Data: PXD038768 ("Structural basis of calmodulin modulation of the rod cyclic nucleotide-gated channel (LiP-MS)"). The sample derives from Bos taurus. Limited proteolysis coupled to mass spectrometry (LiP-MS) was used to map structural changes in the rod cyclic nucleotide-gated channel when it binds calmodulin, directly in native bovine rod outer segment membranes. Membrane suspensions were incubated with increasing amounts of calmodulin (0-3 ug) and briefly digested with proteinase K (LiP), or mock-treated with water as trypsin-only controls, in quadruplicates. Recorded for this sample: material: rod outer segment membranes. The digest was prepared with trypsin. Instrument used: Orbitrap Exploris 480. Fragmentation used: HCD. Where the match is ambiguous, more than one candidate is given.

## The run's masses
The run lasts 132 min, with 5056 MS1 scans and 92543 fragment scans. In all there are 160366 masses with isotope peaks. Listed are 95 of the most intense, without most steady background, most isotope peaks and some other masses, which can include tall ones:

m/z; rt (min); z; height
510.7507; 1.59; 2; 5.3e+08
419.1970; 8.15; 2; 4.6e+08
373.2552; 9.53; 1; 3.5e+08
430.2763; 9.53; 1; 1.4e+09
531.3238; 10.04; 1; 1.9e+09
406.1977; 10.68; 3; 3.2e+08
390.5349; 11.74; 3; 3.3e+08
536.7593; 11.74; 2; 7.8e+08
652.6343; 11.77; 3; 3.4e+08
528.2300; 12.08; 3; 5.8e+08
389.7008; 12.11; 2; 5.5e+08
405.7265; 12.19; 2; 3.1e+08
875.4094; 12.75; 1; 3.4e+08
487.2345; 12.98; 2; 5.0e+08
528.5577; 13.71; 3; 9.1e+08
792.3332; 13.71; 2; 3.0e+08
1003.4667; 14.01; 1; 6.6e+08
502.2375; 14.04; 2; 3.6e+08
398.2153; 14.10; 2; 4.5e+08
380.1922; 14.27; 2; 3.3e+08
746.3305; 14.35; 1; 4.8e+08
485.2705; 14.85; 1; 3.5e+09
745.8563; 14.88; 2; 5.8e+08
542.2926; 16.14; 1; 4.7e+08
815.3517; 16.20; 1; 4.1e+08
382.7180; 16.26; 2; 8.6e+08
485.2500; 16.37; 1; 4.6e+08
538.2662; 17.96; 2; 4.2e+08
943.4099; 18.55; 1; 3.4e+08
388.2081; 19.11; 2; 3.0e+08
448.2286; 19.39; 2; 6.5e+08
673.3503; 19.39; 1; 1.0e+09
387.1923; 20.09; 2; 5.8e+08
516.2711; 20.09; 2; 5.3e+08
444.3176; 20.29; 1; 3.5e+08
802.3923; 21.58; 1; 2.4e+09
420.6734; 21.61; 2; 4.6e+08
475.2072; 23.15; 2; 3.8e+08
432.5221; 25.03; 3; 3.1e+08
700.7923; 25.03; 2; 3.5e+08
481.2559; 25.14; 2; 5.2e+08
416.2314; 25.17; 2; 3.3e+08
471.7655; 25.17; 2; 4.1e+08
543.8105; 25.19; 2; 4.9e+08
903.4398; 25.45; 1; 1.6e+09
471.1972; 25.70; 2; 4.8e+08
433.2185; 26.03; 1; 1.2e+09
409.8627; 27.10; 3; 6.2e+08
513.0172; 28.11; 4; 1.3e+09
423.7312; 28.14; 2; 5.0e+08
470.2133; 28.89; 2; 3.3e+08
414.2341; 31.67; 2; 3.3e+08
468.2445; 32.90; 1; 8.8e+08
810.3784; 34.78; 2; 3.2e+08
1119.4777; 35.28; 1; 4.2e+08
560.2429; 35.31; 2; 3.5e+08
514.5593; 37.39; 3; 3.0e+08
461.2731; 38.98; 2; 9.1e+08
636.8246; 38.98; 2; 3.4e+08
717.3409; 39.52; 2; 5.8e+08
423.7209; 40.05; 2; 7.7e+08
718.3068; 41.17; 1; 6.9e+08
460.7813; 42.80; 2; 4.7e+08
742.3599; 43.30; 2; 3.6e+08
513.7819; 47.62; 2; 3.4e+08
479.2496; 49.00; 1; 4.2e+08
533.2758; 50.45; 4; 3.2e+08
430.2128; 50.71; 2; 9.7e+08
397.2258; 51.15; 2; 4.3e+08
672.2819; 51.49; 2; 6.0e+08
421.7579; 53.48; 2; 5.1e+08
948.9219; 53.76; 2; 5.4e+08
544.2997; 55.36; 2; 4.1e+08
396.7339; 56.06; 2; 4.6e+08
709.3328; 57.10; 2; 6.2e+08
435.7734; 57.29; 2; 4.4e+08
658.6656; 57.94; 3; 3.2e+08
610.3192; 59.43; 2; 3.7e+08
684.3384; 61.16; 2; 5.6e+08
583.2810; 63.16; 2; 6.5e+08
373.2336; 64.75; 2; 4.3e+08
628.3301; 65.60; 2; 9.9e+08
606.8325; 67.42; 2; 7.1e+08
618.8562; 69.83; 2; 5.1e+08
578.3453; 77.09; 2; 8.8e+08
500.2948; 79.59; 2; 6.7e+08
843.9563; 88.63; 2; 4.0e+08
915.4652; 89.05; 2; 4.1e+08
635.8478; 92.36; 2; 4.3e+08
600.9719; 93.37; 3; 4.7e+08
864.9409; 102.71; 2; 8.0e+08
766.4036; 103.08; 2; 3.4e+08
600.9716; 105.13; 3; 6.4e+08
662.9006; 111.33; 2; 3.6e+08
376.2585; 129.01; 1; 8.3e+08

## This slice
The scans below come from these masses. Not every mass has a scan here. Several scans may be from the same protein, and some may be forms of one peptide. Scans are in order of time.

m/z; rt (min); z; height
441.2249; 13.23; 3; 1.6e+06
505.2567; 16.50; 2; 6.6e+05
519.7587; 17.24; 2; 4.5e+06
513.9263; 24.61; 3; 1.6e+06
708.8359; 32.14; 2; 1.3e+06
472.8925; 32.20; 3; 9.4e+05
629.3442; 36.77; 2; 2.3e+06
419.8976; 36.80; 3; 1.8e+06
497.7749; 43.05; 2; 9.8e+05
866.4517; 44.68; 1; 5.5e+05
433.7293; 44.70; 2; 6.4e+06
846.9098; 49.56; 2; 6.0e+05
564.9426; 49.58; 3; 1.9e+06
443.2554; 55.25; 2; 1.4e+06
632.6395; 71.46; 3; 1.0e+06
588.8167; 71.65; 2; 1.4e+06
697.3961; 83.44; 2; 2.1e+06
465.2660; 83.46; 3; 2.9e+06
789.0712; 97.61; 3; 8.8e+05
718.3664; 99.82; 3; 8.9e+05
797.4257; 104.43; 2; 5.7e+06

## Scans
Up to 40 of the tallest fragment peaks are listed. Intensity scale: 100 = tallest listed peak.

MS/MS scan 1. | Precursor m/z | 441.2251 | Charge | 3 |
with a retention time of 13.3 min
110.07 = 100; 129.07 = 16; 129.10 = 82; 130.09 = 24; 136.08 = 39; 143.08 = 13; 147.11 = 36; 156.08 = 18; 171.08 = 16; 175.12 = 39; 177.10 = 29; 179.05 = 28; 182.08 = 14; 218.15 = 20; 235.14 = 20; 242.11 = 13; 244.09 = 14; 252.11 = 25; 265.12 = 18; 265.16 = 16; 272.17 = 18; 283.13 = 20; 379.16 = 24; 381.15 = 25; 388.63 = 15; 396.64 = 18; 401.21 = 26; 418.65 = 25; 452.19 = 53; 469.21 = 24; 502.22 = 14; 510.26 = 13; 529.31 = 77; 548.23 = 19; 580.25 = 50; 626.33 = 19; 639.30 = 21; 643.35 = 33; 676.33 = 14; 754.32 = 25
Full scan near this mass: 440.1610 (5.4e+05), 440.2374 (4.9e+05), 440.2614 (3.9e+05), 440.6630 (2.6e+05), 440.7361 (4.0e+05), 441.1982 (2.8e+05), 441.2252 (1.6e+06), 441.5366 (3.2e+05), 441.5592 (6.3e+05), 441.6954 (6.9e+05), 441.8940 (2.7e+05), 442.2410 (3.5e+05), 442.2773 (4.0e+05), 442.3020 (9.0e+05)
Ranked matches:
#1 HNEAQVNPERK - firm, 99%
Protein: T-complex protein 1 subunit alpha (TCP1, Q32L40)
Fragment assignments: 110.07 (imm. H) | 129.10 (y1-H2O) | 130.09 (y1-NH3) | 147.11 (y1) | 244.09 (int(NE)) | 252.11 (b2) | 265.16 (y4^2) | 381.15 (b3) | 452.19 (b4) | 529.31 (y4) | 580.25 (b5) | 626.33 (y5-NH3) | 643.35 (y5)

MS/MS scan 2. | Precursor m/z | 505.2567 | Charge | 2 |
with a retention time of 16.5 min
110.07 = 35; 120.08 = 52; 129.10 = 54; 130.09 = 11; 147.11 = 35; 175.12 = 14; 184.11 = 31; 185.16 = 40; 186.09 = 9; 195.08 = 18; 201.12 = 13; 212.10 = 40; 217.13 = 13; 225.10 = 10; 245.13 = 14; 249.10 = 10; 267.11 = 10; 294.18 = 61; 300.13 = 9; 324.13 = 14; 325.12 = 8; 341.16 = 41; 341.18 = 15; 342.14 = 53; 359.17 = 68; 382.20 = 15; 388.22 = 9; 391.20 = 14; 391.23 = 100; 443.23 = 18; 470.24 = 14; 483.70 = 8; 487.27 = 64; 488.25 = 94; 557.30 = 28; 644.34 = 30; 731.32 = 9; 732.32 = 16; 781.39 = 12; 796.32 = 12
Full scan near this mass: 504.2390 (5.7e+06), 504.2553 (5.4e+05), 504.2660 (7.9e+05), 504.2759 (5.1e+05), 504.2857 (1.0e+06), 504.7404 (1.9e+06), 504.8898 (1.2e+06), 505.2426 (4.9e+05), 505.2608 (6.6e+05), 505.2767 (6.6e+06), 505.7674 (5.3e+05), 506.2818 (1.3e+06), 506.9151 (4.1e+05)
Ranked matches:
#1 VEHSPEGVR - firm, 99%
Protein: Glycogen phosphorylase, brain form (PYGB, Q3B7M9)
Fragment assignments: 110.07 (imm. H) | 175.12 (y1) | 201.12 (a2) | 382.20 (y7-H2O^2) | 391.20 (y7^2) | 443.23 (y4-NH3) | 557.30 (y5) | 644.34 (y6) | 781.39 (y7)

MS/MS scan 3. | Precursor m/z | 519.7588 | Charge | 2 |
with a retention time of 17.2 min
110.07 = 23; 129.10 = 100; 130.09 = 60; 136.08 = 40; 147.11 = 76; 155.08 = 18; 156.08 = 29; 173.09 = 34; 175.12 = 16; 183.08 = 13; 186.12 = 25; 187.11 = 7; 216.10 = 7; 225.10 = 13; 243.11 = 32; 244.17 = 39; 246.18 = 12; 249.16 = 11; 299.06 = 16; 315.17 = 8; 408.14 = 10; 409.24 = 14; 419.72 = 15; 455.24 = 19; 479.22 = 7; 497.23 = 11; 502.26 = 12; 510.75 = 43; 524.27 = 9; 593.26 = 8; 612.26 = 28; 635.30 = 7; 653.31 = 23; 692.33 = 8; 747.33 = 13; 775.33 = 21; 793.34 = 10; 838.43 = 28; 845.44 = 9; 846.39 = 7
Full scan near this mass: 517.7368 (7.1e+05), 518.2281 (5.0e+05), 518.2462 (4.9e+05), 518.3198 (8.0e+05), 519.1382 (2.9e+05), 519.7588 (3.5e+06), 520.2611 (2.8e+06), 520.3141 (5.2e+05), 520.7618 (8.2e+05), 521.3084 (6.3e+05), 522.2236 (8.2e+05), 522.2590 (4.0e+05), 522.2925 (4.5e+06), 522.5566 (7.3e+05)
Ranked matches:
#1 EAGKEDYVK - firm, 99%
Protein: Glutathione S-transferase P (GSTP1, P28801)
Fragment assignments: 129.10 (y1-H2O) | 130.09 (y1-NH3) | 136.08 (imm. Y) | 147.11 (y1) | 173.09 (a2) | 183.08 (b2-H2O) | 186.12 (int(GK)) | 246.18 (y2) | 315.17 (int(GKE)) | 408.14 (int(EDY)) | 409.24 (y3) | 419.72 (y7^2) | 455.24 (y8^2) | 497.23 (b5-H2O) | 510.75 (parent-H2O^2) | 524.27 (y4) | 612.26 (b6-H2O) | 635.30 (y5-H2O) | 653.31 (y5) | 775.33 (b7-H2O) | 793.34 (b7) | 838.43 (y7)

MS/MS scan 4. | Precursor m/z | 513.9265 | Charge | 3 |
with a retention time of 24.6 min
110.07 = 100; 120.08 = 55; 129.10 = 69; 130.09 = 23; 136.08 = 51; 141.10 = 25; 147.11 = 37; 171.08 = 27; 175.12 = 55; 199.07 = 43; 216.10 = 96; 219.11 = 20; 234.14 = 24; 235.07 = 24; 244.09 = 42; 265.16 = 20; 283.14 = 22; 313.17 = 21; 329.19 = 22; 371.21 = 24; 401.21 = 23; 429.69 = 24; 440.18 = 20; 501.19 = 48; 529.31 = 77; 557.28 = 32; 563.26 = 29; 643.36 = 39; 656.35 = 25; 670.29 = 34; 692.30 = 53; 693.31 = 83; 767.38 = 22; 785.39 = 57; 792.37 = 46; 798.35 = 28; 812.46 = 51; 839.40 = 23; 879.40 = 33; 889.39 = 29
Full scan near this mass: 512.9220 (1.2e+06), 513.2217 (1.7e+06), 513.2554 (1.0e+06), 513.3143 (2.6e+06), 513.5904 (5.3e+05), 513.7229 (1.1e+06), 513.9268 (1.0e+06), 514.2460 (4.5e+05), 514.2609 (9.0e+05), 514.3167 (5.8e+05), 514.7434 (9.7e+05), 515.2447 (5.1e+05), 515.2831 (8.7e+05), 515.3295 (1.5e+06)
Against scan 1, the neutral mass is about 218.10 Da heavier. Shared peaks include scan 1's y1, y4, y4^2 and y5. Moved by the same mass: that scan's b4 to 670.29 (b6 here), b5 to 798.35 (b7 here).
Ranked matches:
#1 AFHNEAQVNPERK - firm, 99%
Protein: T-complex protein 1 subunit alpha (TCP1, Q32L40)
Fragment assignments: 110.07 (imm. H) | 120.08 (imm. F) | 129.10 (y1-H2O) | 130.09 (y1-NH3) | 147.11 (y1) | 219.11 (b2) | 265.16 (y4^2) | 529.31 (y4) | 643.36 (y5) | 670.29 (b6) | 798.35 (b7) | 879.40 (b8-H2O)

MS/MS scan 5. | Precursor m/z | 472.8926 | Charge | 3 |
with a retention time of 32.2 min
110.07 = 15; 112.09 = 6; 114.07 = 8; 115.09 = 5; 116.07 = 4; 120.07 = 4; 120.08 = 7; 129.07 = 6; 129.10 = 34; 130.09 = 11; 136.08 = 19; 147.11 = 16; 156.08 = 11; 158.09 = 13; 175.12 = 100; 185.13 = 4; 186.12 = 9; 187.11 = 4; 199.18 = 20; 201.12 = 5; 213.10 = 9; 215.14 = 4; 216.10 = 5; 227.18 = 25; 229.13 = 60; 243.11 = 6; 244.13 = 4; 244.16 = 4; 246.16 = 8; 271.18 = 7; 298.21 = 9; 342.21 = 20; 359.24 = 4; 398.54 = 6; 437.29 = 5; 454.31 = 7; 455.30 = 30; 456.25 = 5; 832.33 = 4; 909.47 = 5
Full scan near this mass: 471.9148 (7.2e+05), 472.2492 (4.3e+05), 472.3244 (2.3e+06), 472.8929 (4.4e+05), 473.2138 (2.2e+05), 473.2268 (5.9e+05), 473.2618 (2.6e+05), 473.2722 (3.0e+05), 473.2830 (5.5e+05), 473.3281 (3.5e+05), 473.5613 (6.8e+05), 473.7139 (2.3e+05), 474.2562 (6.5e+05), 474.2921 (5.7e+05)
Ranked matches:
#1 TNYEAGKEDYVK - fair, 75%
#2 none of these - speculative, 25%
Protein: Glutathione S-transferase P (GSTP1, P28801), if the peptide is right
Fragment assignments: 129.10 (y1-H2O) | 130.09 (y1-NH3) | 136.08 (imm. Y) | 147.11 (y1) | 216.10 (b2) | 909.47 (y8)

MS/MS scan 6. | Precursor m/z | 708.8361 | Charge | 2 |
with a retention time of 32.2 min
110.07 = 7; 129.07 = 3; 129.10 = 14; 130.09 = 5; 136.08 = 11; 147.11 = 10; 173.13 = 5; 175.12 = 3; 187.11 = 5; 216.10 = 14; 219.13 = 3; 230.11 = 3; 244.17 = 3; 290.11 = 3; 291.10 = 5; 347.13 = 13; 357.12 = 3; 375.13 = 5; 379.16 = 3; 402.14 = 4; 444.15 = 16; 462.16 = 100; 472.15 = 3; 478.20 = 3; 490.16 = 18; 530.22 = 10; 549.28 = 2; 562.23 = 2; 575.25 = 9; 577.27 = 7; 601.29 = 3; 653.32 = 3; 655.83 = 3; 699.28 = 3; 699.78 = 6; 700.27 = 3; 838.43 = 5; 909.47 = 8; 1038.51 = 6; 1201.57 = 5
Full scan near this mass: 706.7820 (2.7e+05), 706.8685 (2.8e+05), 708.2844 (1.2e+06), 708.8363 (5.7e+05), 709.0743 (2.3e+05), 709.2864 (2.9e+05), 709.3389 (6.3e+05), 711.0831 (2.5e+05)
Against scan 3, this peptide measures about 378.15 Da heavier. Recurring here: scan 3's y1, y5 and y7.
Ranked matches:
#1 TNYEAGKEDYVK - firm, 99%
Protein: Glutathione S-transferase P (GSTP1, P28801)
Fragment assignments: 129.10 (y1-H2O) | 130.09 (y1-NH3) | 136.08 (imm. Y) | 147.11 (y1) | 216.10 (b2) | 379.16 (b3) | 601.29 (y10^2) | 653.32 (y5) | 838.43 (y7) | 909.47 (y8) | 1038.51 (y9) | 1201.57 (y10)

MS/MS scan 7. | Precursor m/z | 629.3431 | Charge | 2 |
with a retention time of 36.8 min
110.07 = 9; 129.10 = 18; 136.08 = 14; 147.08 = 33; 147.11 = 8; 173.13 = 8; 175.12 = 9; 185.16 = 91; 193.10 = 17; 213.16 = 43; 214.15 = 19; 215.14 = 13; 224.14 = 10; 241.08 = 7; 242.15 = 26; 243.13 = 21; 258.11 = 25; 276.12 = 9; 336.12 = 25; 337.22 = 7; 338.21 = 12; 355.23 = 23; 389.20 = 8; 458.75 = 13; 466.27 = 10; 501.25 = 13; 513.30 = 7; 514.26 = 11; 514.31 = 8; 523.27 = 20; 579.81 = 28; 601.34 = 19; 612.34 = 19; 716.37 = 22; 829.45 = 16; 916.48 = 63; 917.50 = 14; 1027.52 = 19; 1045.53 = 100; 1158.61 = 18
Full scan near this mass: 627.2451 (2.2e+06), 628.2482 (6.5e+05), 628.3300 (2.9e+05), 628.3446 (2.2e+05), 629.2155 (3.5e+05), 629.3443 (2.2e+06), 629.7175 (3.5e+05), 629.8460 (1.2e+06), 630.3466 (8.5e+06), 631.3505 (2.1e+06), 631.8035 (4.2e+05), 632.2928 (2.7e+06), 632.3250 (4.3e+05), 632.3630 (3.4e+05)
Ranked matches:
#1 VLESLDRPNSK - firm, 99%
Protein: BRI3 binding protein (BRI3BP, F6QPX6)
Fragment assignments: 129.10 (y1-H2O) | 147.11 (y1) | 185.16 (a2) | 213.16 (b2) | 215.14 (int(LE-CO)) | 243.13 (int(LE)) | 458.75 (y8^2) | 514.26 (y9-H2O^2) | 523.27 (y9^2) | 579.81 (y10^2) | 601.34 (y5) | 716.37 (y6) | 829.45 (y7) | 916.48 (y8) | 1027.52 (y9-H2O) | 1045.53 (y9) | 1158.61 (y10)

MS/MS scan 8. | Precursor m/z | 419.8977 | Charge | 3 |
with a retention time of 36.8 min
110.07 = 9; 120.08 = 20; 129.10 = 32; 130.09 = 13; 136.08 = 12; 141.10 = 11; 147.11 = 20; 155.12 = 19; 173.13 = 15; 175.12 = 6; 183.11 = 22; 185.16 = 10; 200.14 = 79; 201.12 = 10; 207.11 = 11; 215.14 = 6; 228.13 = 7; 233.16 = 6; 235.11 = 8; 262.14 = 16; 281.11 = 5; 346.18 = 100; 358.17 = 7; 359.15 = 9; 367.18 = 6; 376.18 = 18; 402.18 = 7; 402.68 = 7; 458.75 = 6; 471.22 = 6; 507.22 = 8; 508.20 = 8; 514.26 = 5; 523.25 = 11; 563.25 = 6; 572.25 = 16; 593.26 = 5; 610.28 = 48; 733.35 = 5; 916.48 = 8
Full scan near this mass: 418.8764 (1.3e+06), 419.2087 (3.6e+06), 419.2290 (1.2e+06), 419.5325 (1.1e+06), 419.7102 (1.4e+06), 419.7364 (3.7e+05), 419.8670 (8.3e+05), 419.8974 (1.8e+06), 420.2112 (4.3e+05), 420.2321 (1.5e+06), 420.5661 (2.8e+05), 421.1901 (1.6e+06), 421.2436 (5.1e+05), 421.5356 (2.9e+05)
The same neutral mass as scan 7, at another charge and at about the same time. Recurring here: that scan's y1, y8 and y8^2.
Ranked matches:
#1 VLESLDRPNSK - tentative, 60%
#2 NISSPLRVEDK - speculative, 10%
#3 none of these - speculative, 30%
The evidence is split between these peptides.
Protein: BRI3 binding protein (BRI3BP, F6QPX6), if the peptide is right
Fragment assignments for the leading candidate: 129.10 (y1-H2O) | 130.09 (y1-NH3) | 147.11 (y1) | 185.16 (a2) | 458.75 (y8^2) | 514.26 (y9-H2O^2) | 916.48 (y8)

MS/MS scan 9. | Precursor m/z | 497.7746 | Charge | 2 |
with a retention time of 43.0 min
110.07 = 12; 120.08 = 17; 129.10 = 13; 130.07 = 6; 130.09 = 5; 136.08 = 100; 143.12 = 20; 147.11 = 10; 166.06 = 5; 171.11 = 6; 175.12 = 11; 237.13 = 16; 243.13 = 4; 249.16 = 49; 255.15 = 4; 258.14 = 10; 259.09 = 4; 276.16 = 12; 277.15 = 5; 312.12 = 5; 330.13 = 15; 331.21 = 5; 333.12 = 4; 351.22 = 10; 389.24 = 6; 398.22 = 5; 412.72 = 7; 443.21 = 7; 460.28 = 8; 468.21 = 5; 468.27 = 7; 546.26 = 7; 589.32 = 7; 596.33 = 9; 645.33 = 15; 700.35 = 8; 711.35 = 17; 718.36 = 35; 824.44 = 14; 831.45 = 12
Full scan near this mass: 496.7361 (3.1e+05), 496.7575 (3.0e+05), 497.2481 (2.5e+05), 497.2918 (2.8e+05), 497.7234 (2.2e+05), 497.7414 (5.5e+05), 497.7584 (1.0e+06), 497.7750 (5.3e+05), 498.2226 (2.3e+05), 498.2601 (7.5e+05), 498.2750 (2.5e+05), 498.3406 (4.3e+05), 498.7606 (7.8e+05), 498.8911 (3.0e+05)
Ranked matches:
#1 GLLDQHGVR - firm, 99%
Protein: Prostamide/prostaglandin F synthase (PRXL2B, Q58CY6)
Fragment assignments: 110.07 (imm. H) | 143.12 (a2) | 171.11 (b2) | 175.12 (y1) | 331.21 (y3) | 412.72 (y7^2) | 468.27 (y4) | 596.33 (y5) | 711.35 (y6) | 824.44 (y7)
Probable second peptide in the scan: YIEEAIEK [z=2] - 147.11 (y1) | 276.16 (y2) | 277.15 (b2) | 389.24 (y3) | 460.28 (y4) | 589.32 (y5) | 718.36 (y6) | 831.45 (y7)

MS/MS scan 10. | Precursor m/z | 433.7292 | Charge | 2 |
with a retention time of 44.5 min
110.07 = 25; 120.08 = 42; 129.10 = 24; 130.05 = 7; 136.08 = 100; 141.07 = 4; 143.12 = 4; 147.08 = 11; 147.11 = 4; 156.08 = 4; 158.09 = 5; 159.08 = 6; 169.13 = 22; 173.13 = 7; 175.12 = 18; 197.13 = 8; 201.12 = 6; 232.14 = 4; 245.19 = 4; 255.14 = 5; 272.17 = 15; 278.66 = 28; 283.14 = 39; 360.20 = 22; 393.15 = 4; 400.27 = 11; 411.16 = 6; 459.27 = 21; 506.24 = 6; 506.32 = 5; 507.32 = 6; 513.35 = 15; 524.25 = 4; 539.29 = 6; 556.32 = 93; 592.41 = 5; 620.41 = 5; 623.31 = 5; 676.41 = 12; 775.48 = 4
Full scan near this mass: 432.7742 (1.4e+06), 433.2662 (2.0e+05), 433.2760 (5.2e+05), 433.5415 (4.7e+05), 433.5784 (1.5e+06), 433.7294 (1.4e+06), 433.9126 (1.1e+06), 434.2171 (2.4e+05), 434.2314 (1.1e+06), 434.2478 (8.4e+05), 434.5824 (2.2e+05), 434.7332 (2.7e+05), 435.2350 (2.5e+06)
Ranked matches:
#1 YFPVQGR - firm, 99%
Protein: Glutathione S-transferase P (GSTP1, P28801)
Fragment assignments: 120.08 (imm. F) | 136.08 (imm. Y) | 158.09 (y1-NH3) | 169.13 (int(PV-CO)) | 175.12 (y1) | 197.13 (int(PV)) | 232.14 (y2) | 278.66 (y5^2) | 283.14 (a2) | 360.20 (y3) | 459.27 (y4) | 539.29 (y5-NH3) | 556.32 (y5)

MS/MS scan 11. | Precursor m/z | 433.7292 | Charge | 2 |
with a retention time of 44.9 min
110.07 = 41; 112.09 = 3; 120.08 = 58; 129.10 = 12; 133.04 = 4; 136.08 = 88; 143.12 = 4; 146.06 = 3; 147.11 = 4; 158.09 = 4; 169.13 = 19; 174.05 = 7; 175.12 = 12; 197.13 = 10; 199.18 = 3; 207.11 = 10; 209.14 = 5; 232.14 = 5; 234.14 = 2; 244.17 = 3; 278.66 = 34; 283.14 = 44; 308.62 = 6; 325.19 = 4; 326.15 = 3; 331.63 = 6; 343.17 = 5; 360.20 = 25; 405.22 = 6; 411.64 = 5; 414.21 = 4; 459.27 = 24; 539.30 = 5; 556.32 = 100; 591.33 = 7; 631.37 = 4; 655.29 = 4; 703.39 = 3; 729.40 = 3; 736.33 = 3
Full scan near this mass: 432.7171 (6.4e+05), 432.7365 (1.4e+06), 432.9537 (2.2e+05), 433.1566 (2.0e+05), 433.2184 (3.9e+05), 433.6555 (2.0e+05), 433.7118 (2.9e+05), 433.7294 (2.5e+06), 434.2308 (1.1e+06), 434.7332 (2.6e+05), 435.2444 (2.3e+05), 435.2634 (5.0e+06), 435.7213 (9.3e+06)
Same precursor as scan 10 and at about the same time. Shared peaks include scan 10's y1, y2, y3, y4, y5 and y5^2.
Ranked matches:
#1 YFPVQGR - firm, 99%
Protein: Glutathione S-transferase P (GSTP1, P28801)
Fragment assignments: 112.09 (imm. R-NH3) | 120.08 (imm. F) | 136.08 (imm. Y) | 158.09 (y1-NH3) | 169.13 (int(PV-CO)) | 175.12 (y1) | 197.13 (int(PV)) | 232.14 (y2) | 278.66 (y5^2) | 283.14 (a2) | 325.19 (int(PVQ)) | 343.17 (y3-NH3) | 360.20 (y3) | 459.27 (y4) | 539.30 (y5-NH3) | 556.32 (y5) | 703.39 (y6)

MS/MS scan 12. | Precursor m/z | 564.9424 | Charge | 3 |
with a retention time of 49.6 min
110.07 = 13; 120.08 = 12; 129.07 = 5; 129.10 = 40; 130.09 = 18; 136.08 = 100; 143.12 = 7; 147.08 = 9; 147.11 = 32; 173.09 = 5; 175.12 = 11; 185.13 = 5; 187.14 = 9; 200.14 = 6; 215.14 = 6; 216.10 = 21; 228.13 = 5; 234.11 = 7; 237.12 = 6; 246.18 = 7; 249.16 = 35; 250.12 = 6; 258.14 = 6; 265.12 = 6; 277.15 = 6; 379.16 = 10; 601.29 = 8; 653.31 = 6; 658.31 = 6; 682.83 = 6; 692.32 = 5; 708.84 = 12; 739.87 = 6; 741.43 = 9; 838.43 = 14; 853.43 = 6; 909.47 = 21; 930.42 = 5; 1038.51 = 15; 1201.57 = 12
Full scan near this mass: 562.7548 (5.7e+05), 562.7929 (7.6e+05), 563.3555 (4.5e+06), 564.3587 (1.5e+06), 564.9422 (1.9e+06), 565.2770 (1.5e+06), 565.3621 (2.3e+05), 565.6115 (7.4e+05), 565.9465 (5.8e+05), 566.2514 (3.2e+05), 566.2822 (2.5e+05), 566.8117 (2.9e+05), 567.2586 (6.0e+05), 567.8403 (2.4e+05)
Relative to scan 6, the neutral mass is about 276.15 Da heavier. Shared peaks include scan 6's y1, y5, y7, y8, y9, y10 and y10^2.
Ranked matches:
#1 IYTNYEAGKEDYVK - firm, 99%
Protein: Glutathione S-transferase P (GSTP1, P28801)
Fragment assignments: 129.07 (int(AG)) | 129.10 (y1-H2O) | 130.09 (y1-NH3) | 136.08 (imm. Y) | 147.11 (y1) | 216.10 (int(TN)) | 237.12 (int(YT-CO)) | 246.18 (y2) | 249.16 (a2) | 258.14 (int(KE)) | 265.12 (int(YT)) | 277.15 (b2) | 379.16 (int(YTN)) | 601.29 (y10^2) | 653.31 (y5) | 658.31 (y11^2) | 708.84 (y12^2) | 838.43 (y7) | 909.47 (y8) | 1038.51 (y9) | 1201.57 (y10)

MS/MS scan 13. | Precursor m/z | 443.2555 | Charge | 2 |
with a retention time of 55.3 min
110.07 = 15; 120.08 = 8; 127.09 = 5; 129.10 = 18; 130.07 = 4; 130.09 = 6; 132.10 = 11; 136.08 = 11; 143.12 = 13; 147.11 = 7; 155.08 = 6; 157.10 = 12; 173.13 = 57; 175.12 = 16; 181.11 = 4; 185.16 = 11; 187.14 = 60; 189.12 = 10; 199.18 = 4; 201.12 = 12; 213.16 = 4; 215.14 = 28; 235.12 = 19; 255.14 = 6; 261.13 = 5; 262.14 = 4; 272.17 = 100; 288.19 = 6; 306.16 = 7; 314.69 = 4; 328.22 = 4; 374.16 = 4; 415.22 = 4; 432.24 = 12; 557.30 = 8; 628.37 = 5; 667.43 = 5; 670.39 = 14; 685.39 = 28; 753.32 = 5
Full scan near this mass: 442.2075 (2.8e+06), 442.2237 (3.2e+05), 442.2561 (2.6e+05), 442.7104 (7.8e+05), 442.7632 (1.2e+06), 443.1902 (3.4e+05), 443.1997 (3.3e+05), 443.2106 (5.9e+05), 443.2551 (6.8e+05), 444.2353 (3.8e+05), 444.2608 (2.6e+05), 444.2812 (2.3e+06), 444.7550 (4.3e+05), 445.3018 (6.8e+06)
Ranked matches:
#1 SLGPVGLDK - firm, 99%
Protein: T-complex protein 1 subunit alpha (TCP1, Q32L40)
Fragment assignments: 129.10 (y1-H2O) | 130.09 (y1-NH3) | 147.11 (y1) | 173.13 (a2) | 201.12 (b2) | 262.14 (y2) | 314.69 (y6^2) | 415.22 (y4-NH3) | 432.24 (y4) | 628.37 (y6) | 685.39 (y7)

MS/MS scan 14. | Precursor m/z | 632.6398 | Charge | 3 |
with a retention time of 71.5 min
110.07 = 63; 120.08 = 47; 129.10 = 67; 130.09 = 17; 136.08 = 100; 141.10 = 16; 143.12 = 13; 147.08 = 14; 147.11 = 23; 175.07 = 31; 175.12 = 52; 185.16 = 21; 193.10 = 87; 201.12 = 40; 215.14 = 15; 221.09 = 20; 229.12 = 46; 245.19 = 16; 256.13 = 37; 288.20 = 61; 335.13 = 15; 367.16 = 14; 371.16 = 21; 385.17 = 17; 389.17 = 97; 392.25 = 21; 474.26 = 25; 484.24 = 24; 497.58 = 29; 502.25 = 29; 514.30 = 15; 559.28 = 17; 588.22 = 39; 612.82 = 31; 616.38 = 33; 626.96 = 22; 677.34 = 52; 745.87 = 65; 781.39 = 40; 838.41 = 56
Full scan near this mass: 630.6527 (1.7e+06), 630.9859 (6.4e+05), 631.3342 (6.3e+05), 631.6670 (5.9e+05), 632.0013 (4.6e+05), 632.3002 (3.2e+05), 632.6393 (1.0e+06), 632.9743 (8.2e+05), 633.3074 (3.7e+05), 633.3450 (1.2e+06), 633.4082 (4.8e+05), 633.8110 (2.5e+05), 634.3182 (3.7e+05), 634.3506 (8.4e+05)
Ranked matches:
#1 GYNAHEYYDRLPELR - firm, 99%
Protein: Glycogen phosphorylase, brain form (PYGB, Q3B7M9)
Fragment assignments: 110.07 (imm. H) | 136.08 (imm. Y) | 175.12 (y1) | 193.10 (a2) | 221.09 (b2) | 288.20 (y2) | 335.13 (b3) | 392.25 (y6^2) | 514.30 (y4) | 559.28 (y13^3) | 612.82 (y9^2) | 626.96 (parent-NH3^3) | 677.34 (y10^2) | 745.87 (y11^2) | 781.39 (y12^2) | 838.41 (y13^2)

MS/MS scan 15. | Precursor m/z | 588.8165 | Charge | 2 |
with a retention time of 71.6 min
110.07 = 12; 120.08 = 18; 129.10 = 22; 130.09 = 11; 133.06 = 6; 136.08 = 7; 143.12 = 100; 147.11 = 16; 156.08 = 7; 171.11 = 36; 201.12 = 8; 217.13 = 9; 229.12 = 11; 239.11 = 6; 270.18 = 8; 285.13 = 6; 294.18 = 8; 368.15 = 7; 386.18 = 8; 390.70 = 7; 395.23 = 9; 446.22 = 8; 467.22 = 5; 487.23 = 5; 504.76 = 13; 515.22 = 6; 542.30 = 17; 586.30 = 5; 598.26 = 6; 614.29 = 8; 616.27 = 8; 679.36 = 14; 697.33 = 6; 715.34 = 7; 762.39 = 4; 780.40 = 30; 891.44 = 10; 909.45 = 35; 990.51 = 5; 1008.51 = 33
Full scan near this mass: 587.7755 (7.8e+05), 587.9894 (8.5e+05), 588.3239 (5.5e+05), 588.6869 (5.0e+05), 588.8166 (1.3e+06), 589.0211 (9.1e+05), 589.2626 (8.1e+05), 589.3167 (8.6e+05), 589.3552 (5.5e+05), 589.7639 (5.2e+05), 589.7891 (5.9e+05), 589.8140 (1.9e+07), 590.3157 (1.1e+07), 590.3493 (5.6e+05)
Ranked matches:
#1 PFETLLSQNK - tentative, 50%
#2 none of these - tentative, 50%
Protein: Glutathione S-transferase P (GSTP1, P28801), if the peptide is right
Fragment assignments: 120.08 (imm. F) | 129.10 (y1-H2O) | 130.09 (y1-NH3) | 147.11 (y1) | 217.13 (a2)

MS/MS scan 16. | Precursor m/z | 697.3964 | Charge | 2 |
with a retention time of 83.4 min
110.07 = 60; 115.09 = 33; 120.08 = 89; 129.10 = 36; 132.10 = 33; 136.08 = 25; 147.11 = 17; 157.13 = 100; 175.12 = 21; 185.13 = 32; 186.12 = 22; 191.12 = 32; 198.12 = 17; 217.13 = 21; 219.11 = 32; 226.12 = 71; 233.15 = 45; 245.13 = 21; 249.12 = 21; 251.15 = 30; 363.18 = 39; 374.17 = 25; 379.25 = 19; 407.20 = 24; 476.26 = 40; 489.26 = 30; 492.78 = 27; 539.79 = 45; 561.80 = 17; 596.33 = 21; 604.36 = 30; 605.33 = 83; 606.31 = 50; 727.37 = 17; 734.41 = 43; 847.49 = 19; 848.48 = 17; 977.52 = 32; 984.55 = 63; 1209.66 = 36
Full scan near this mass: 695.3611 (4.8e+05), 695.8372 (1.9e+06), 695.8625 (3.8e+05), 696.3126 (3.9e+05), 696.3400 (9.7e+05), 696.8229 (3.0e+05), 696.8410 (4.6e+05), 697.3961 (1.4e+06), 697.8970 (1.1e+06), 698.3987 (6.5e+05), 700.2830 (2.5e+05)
Ranked matches:
#1 ALPQHLKPFETL - firm, 99%
Protein: Glutathione S-transferase P (GSTP1, P28801)
Fragment assignments: 110.07 (imm. H) | 120.08 (imm. F) | 132.10 (y1) | 157.13 (a2) | 185.13 (b2) | 198.12 (int(PQ-CO)) | 217.13 (int(PF-CO)) | 226.12 (int(PQ)) | 233.15 (y2) | 245.13 (int(PF)) | 251.15 (int(HL)) | 363.18 (int(PQH)) | 374.17 (int(PFE)) | 379.25 (int(HLK)) | 476.26 (int(LPQH)) | 492.78 (y8^2) | 596.33 (y10-H2O^2) | 604.36 (int(PQHLK)) | 605.33 (y10^2) | 606.31 (y5) | 734.41 (y6) | 847.49 (y7) | 984.55 (y8) | 1209.66 (y10)

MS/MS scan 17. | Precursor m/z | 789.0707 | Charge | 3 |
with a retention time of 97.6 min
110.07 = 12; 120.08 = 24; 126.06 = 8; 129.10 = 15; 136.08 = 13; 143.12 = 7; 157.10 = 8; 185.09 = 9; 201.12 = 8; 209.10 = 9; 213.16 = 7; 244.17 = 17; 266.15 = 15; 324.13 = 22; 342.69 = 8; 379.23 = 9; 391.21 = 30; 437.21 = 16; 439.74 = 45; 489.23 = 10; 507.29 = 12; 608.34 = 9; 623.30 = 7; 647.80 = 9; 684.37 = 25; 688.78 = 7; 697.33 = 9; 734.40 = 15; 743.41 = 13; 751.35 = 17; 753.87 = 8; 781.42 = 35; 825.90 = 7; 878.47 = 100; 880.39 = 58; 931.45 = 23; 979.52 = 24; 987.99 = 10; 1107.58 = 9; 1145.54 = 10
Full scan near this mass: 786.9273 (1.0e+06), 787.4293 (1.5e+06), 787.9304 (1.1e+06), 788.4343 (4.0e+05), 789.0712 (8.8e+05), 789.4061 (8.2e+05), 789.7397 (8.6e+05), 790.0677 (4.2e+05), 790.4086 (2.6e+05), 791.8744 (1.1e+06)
Ranked matches:
#1 AHDIWGAEPPALQTPPPSLPRD - firm, 99%
Protein: Glycogen phosphorylase, brain form (PYGB, Q3B7M9)
Fragment assignments: 110.07 (imm. H) | 157.10 (int(PS-CO)) | 185.09 (int(PS)) | 201.12 (int(SL)) | 209.10 (b2) | 266.15 (int(PPA)) | 324.13 (b3) | 342.69 (y6^2) | 379.23 (int(PPAL)) | 391.21 (y7^2) | 437.21 (b4) | 439.74 (y8^2) | 489.23 (b9^2) | 507.29 (int(PPALQ)) | 608.34 (int(PPALQT)) | 623.30 (b5) | 684.37 (y6) | 734.40 (y14-H2O^2) | 743.41 (y14^2) | 751.35 (b7) | 781.42 (y7) | 878.47 (y8) | 880.39 (b8) | 979.52 (y9) | 1107.58 (y10) | 1145.54 (b11)

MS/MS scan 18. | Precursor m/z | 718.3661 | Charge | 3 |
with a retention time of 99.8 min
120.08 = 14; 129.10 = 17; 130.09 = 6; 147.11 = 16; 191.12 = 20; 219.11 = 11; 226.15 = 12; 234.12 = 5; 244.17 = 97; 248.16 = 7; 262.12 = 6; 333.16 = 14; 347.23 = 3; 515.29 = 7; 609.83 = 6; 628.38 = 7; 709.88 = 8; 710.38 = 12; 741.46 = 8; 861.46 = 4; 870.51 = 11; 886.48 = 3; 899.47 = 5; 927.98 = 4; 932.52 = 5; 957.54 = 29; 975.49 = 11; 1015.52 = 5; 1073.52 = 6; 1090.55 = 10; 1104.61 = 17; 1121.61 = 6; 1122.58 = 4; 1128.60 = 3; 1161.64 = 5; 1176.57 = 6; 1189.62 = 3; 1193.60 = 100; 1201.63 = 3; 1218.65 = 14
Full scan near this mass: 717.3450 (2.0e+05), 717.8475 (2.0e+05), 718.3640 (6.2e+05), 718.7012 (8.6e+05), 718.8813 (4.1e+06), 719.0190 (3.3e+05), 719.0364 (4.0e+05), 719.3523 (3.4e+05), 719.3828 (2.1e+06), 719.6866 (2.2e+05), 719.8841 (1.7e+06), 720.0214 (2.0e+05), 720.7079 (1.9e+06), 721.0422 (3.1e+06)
Ranked matches:
#1 GGPSGPSVEEKLEQLENQVR - good, 90%
Protein: BRI3 binding protein (BRI3BP, F6QPX6)
Fragment assignments: 886.48 (y7) | 899.47 (y15^2) | 927.98 (y16^2) | 1015.52 (y8) | 1128.60 (y9)

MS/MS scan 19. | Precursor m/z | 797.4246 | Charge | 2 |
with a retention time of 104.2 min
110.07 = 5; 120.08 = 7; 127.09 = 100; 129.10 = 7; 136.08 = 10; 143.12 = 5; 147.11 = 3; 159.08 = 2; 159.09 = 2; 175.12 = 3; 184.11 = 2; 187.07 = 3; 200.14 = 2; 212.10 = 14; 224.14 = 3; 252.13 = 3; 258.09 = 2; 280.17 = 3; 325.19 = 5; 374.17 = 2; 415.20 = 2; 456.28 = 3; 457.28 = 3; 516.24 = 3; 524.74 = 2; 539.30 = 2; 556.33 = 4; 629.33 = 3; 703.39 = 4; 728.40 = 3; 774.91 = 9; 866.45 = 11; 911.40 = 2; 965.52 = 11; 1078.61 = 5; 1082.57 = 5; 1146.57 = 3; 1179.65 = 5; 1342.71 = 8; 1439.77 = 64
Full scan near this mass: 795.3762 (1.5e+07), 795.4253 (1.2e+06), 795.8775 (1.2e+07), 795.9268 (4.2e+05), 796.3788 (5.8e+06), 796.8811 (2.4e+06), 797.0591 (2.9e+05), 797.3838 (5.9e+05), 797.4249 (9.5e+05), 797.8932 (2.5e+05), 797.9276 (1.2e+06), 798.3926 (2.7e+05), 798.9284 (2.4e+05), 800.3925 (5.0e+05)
Ranked matches:
#1 [Carbamidomethyl]-PPYTIVYFPVQGR - good, 90%
Protein: Glutathione S-transferase P (GSTP1, P28801)
Fragment assignments: 120.08 (imm. F) | 127.09 (a1) | 136.08 (imm. Y) | 175.12 (y1) | 224.14 (a2) | 252.13 (b2) | 325.19 (int(PVQ)) | 415.20 (b3) | 516.24 (b4) | 539.30 (y5-NH3) | 629.33 (b5) | 703.39 (y6) | 728.40 (b6) | 866.45 (y7) | 965.52 (y8) | 1078.61 (y9) | 1179.65 (y10) | 1342.71 (y11) | 1439.77 (y12)

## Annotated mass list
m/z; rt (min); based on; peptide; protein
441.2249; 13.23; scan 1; HNEAQVNPERK; TCP1
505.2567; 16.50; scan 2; VEHSPEGVR; PYGB
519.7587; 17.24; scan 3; EAGKEDYVK; GSTP1
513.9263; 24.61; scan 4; AFHNEAQVNPERK; TCP1
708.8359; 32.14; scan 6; TNYEAGKEDYVK; GSTP1
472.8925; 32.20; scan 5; TNYEAGKEDYVK (uncertain); GSTP1, if the peptide is right
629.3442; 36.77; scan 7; VLESLDRPNSK; BRI3BP
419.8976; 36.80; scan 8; VLESLDRPNSK (uncertain); BRI3BP, if the peptide is right
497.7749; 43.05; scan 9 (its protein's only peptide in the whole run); GLLDQHGVR; PRXL2B (rests on one peptide)
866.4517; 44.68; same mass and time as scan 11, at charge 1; YFPVQGR; GSTP1
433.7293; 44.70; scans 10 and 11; YFPVQGR; GSTP1
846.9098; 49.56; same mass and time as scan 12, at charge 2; IYTNYEAGKEDYVK; GSTP1
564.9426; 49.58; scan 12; IYTNYEAGKEDYVK; GSTP1
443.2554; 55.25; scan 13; SLGPVGLDK; TCP1
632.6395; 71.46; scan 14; GYNAHEYYDRLPELR; PYGB
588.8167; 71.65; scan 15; PFETLLSQNK (only a guess); GSTP1, if the peptide is right
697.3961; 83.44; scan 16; ALPQHLKPFETL; GSTP1
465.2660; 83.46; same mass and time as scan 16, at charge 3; ALPQHLKPFETL; GSTP1
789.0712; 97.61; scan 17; AHDIWGAEPPALQTPPPSLPRD; PYGB
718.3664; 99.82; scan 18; GGPSGPSVEEKLEQLENQVR; BRI3BP
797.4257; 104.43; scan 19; [Carbamidomethyl]-PPYTIVYFPVQGR; GSTP1

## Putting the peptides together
- Scans 1, 4 and 13: 3 peptides of T-complex protein 1 subunit alpha (TCP1, Q32L40). These scans cover residues 35-43 and 469-481 of its 556 residues.
- Scans 2, 14 and 17: 3 peptides of Glycogen phosphorylase, brain form (PYGB, Q3B7M9). These scans cover residues 207-215, 726-740 and 822-843 of its 843 residues.
- Scans 3, 6, 10, 11, 12, 16 and 19: 6 peptides of Glutathione S-transferase P (GSTP1, P28801). These scans cover residues 2-14 and 108-133 of its 210 residues. Scans 5 and 15 may belong here too.
- Scans 7 and 18: 2 peptides of BRI3 binding protein (BRI3BP, F6QPX6). These scans cover residues 232-251 and 260-270 of its 270 residues. Scan 8 may belong here too.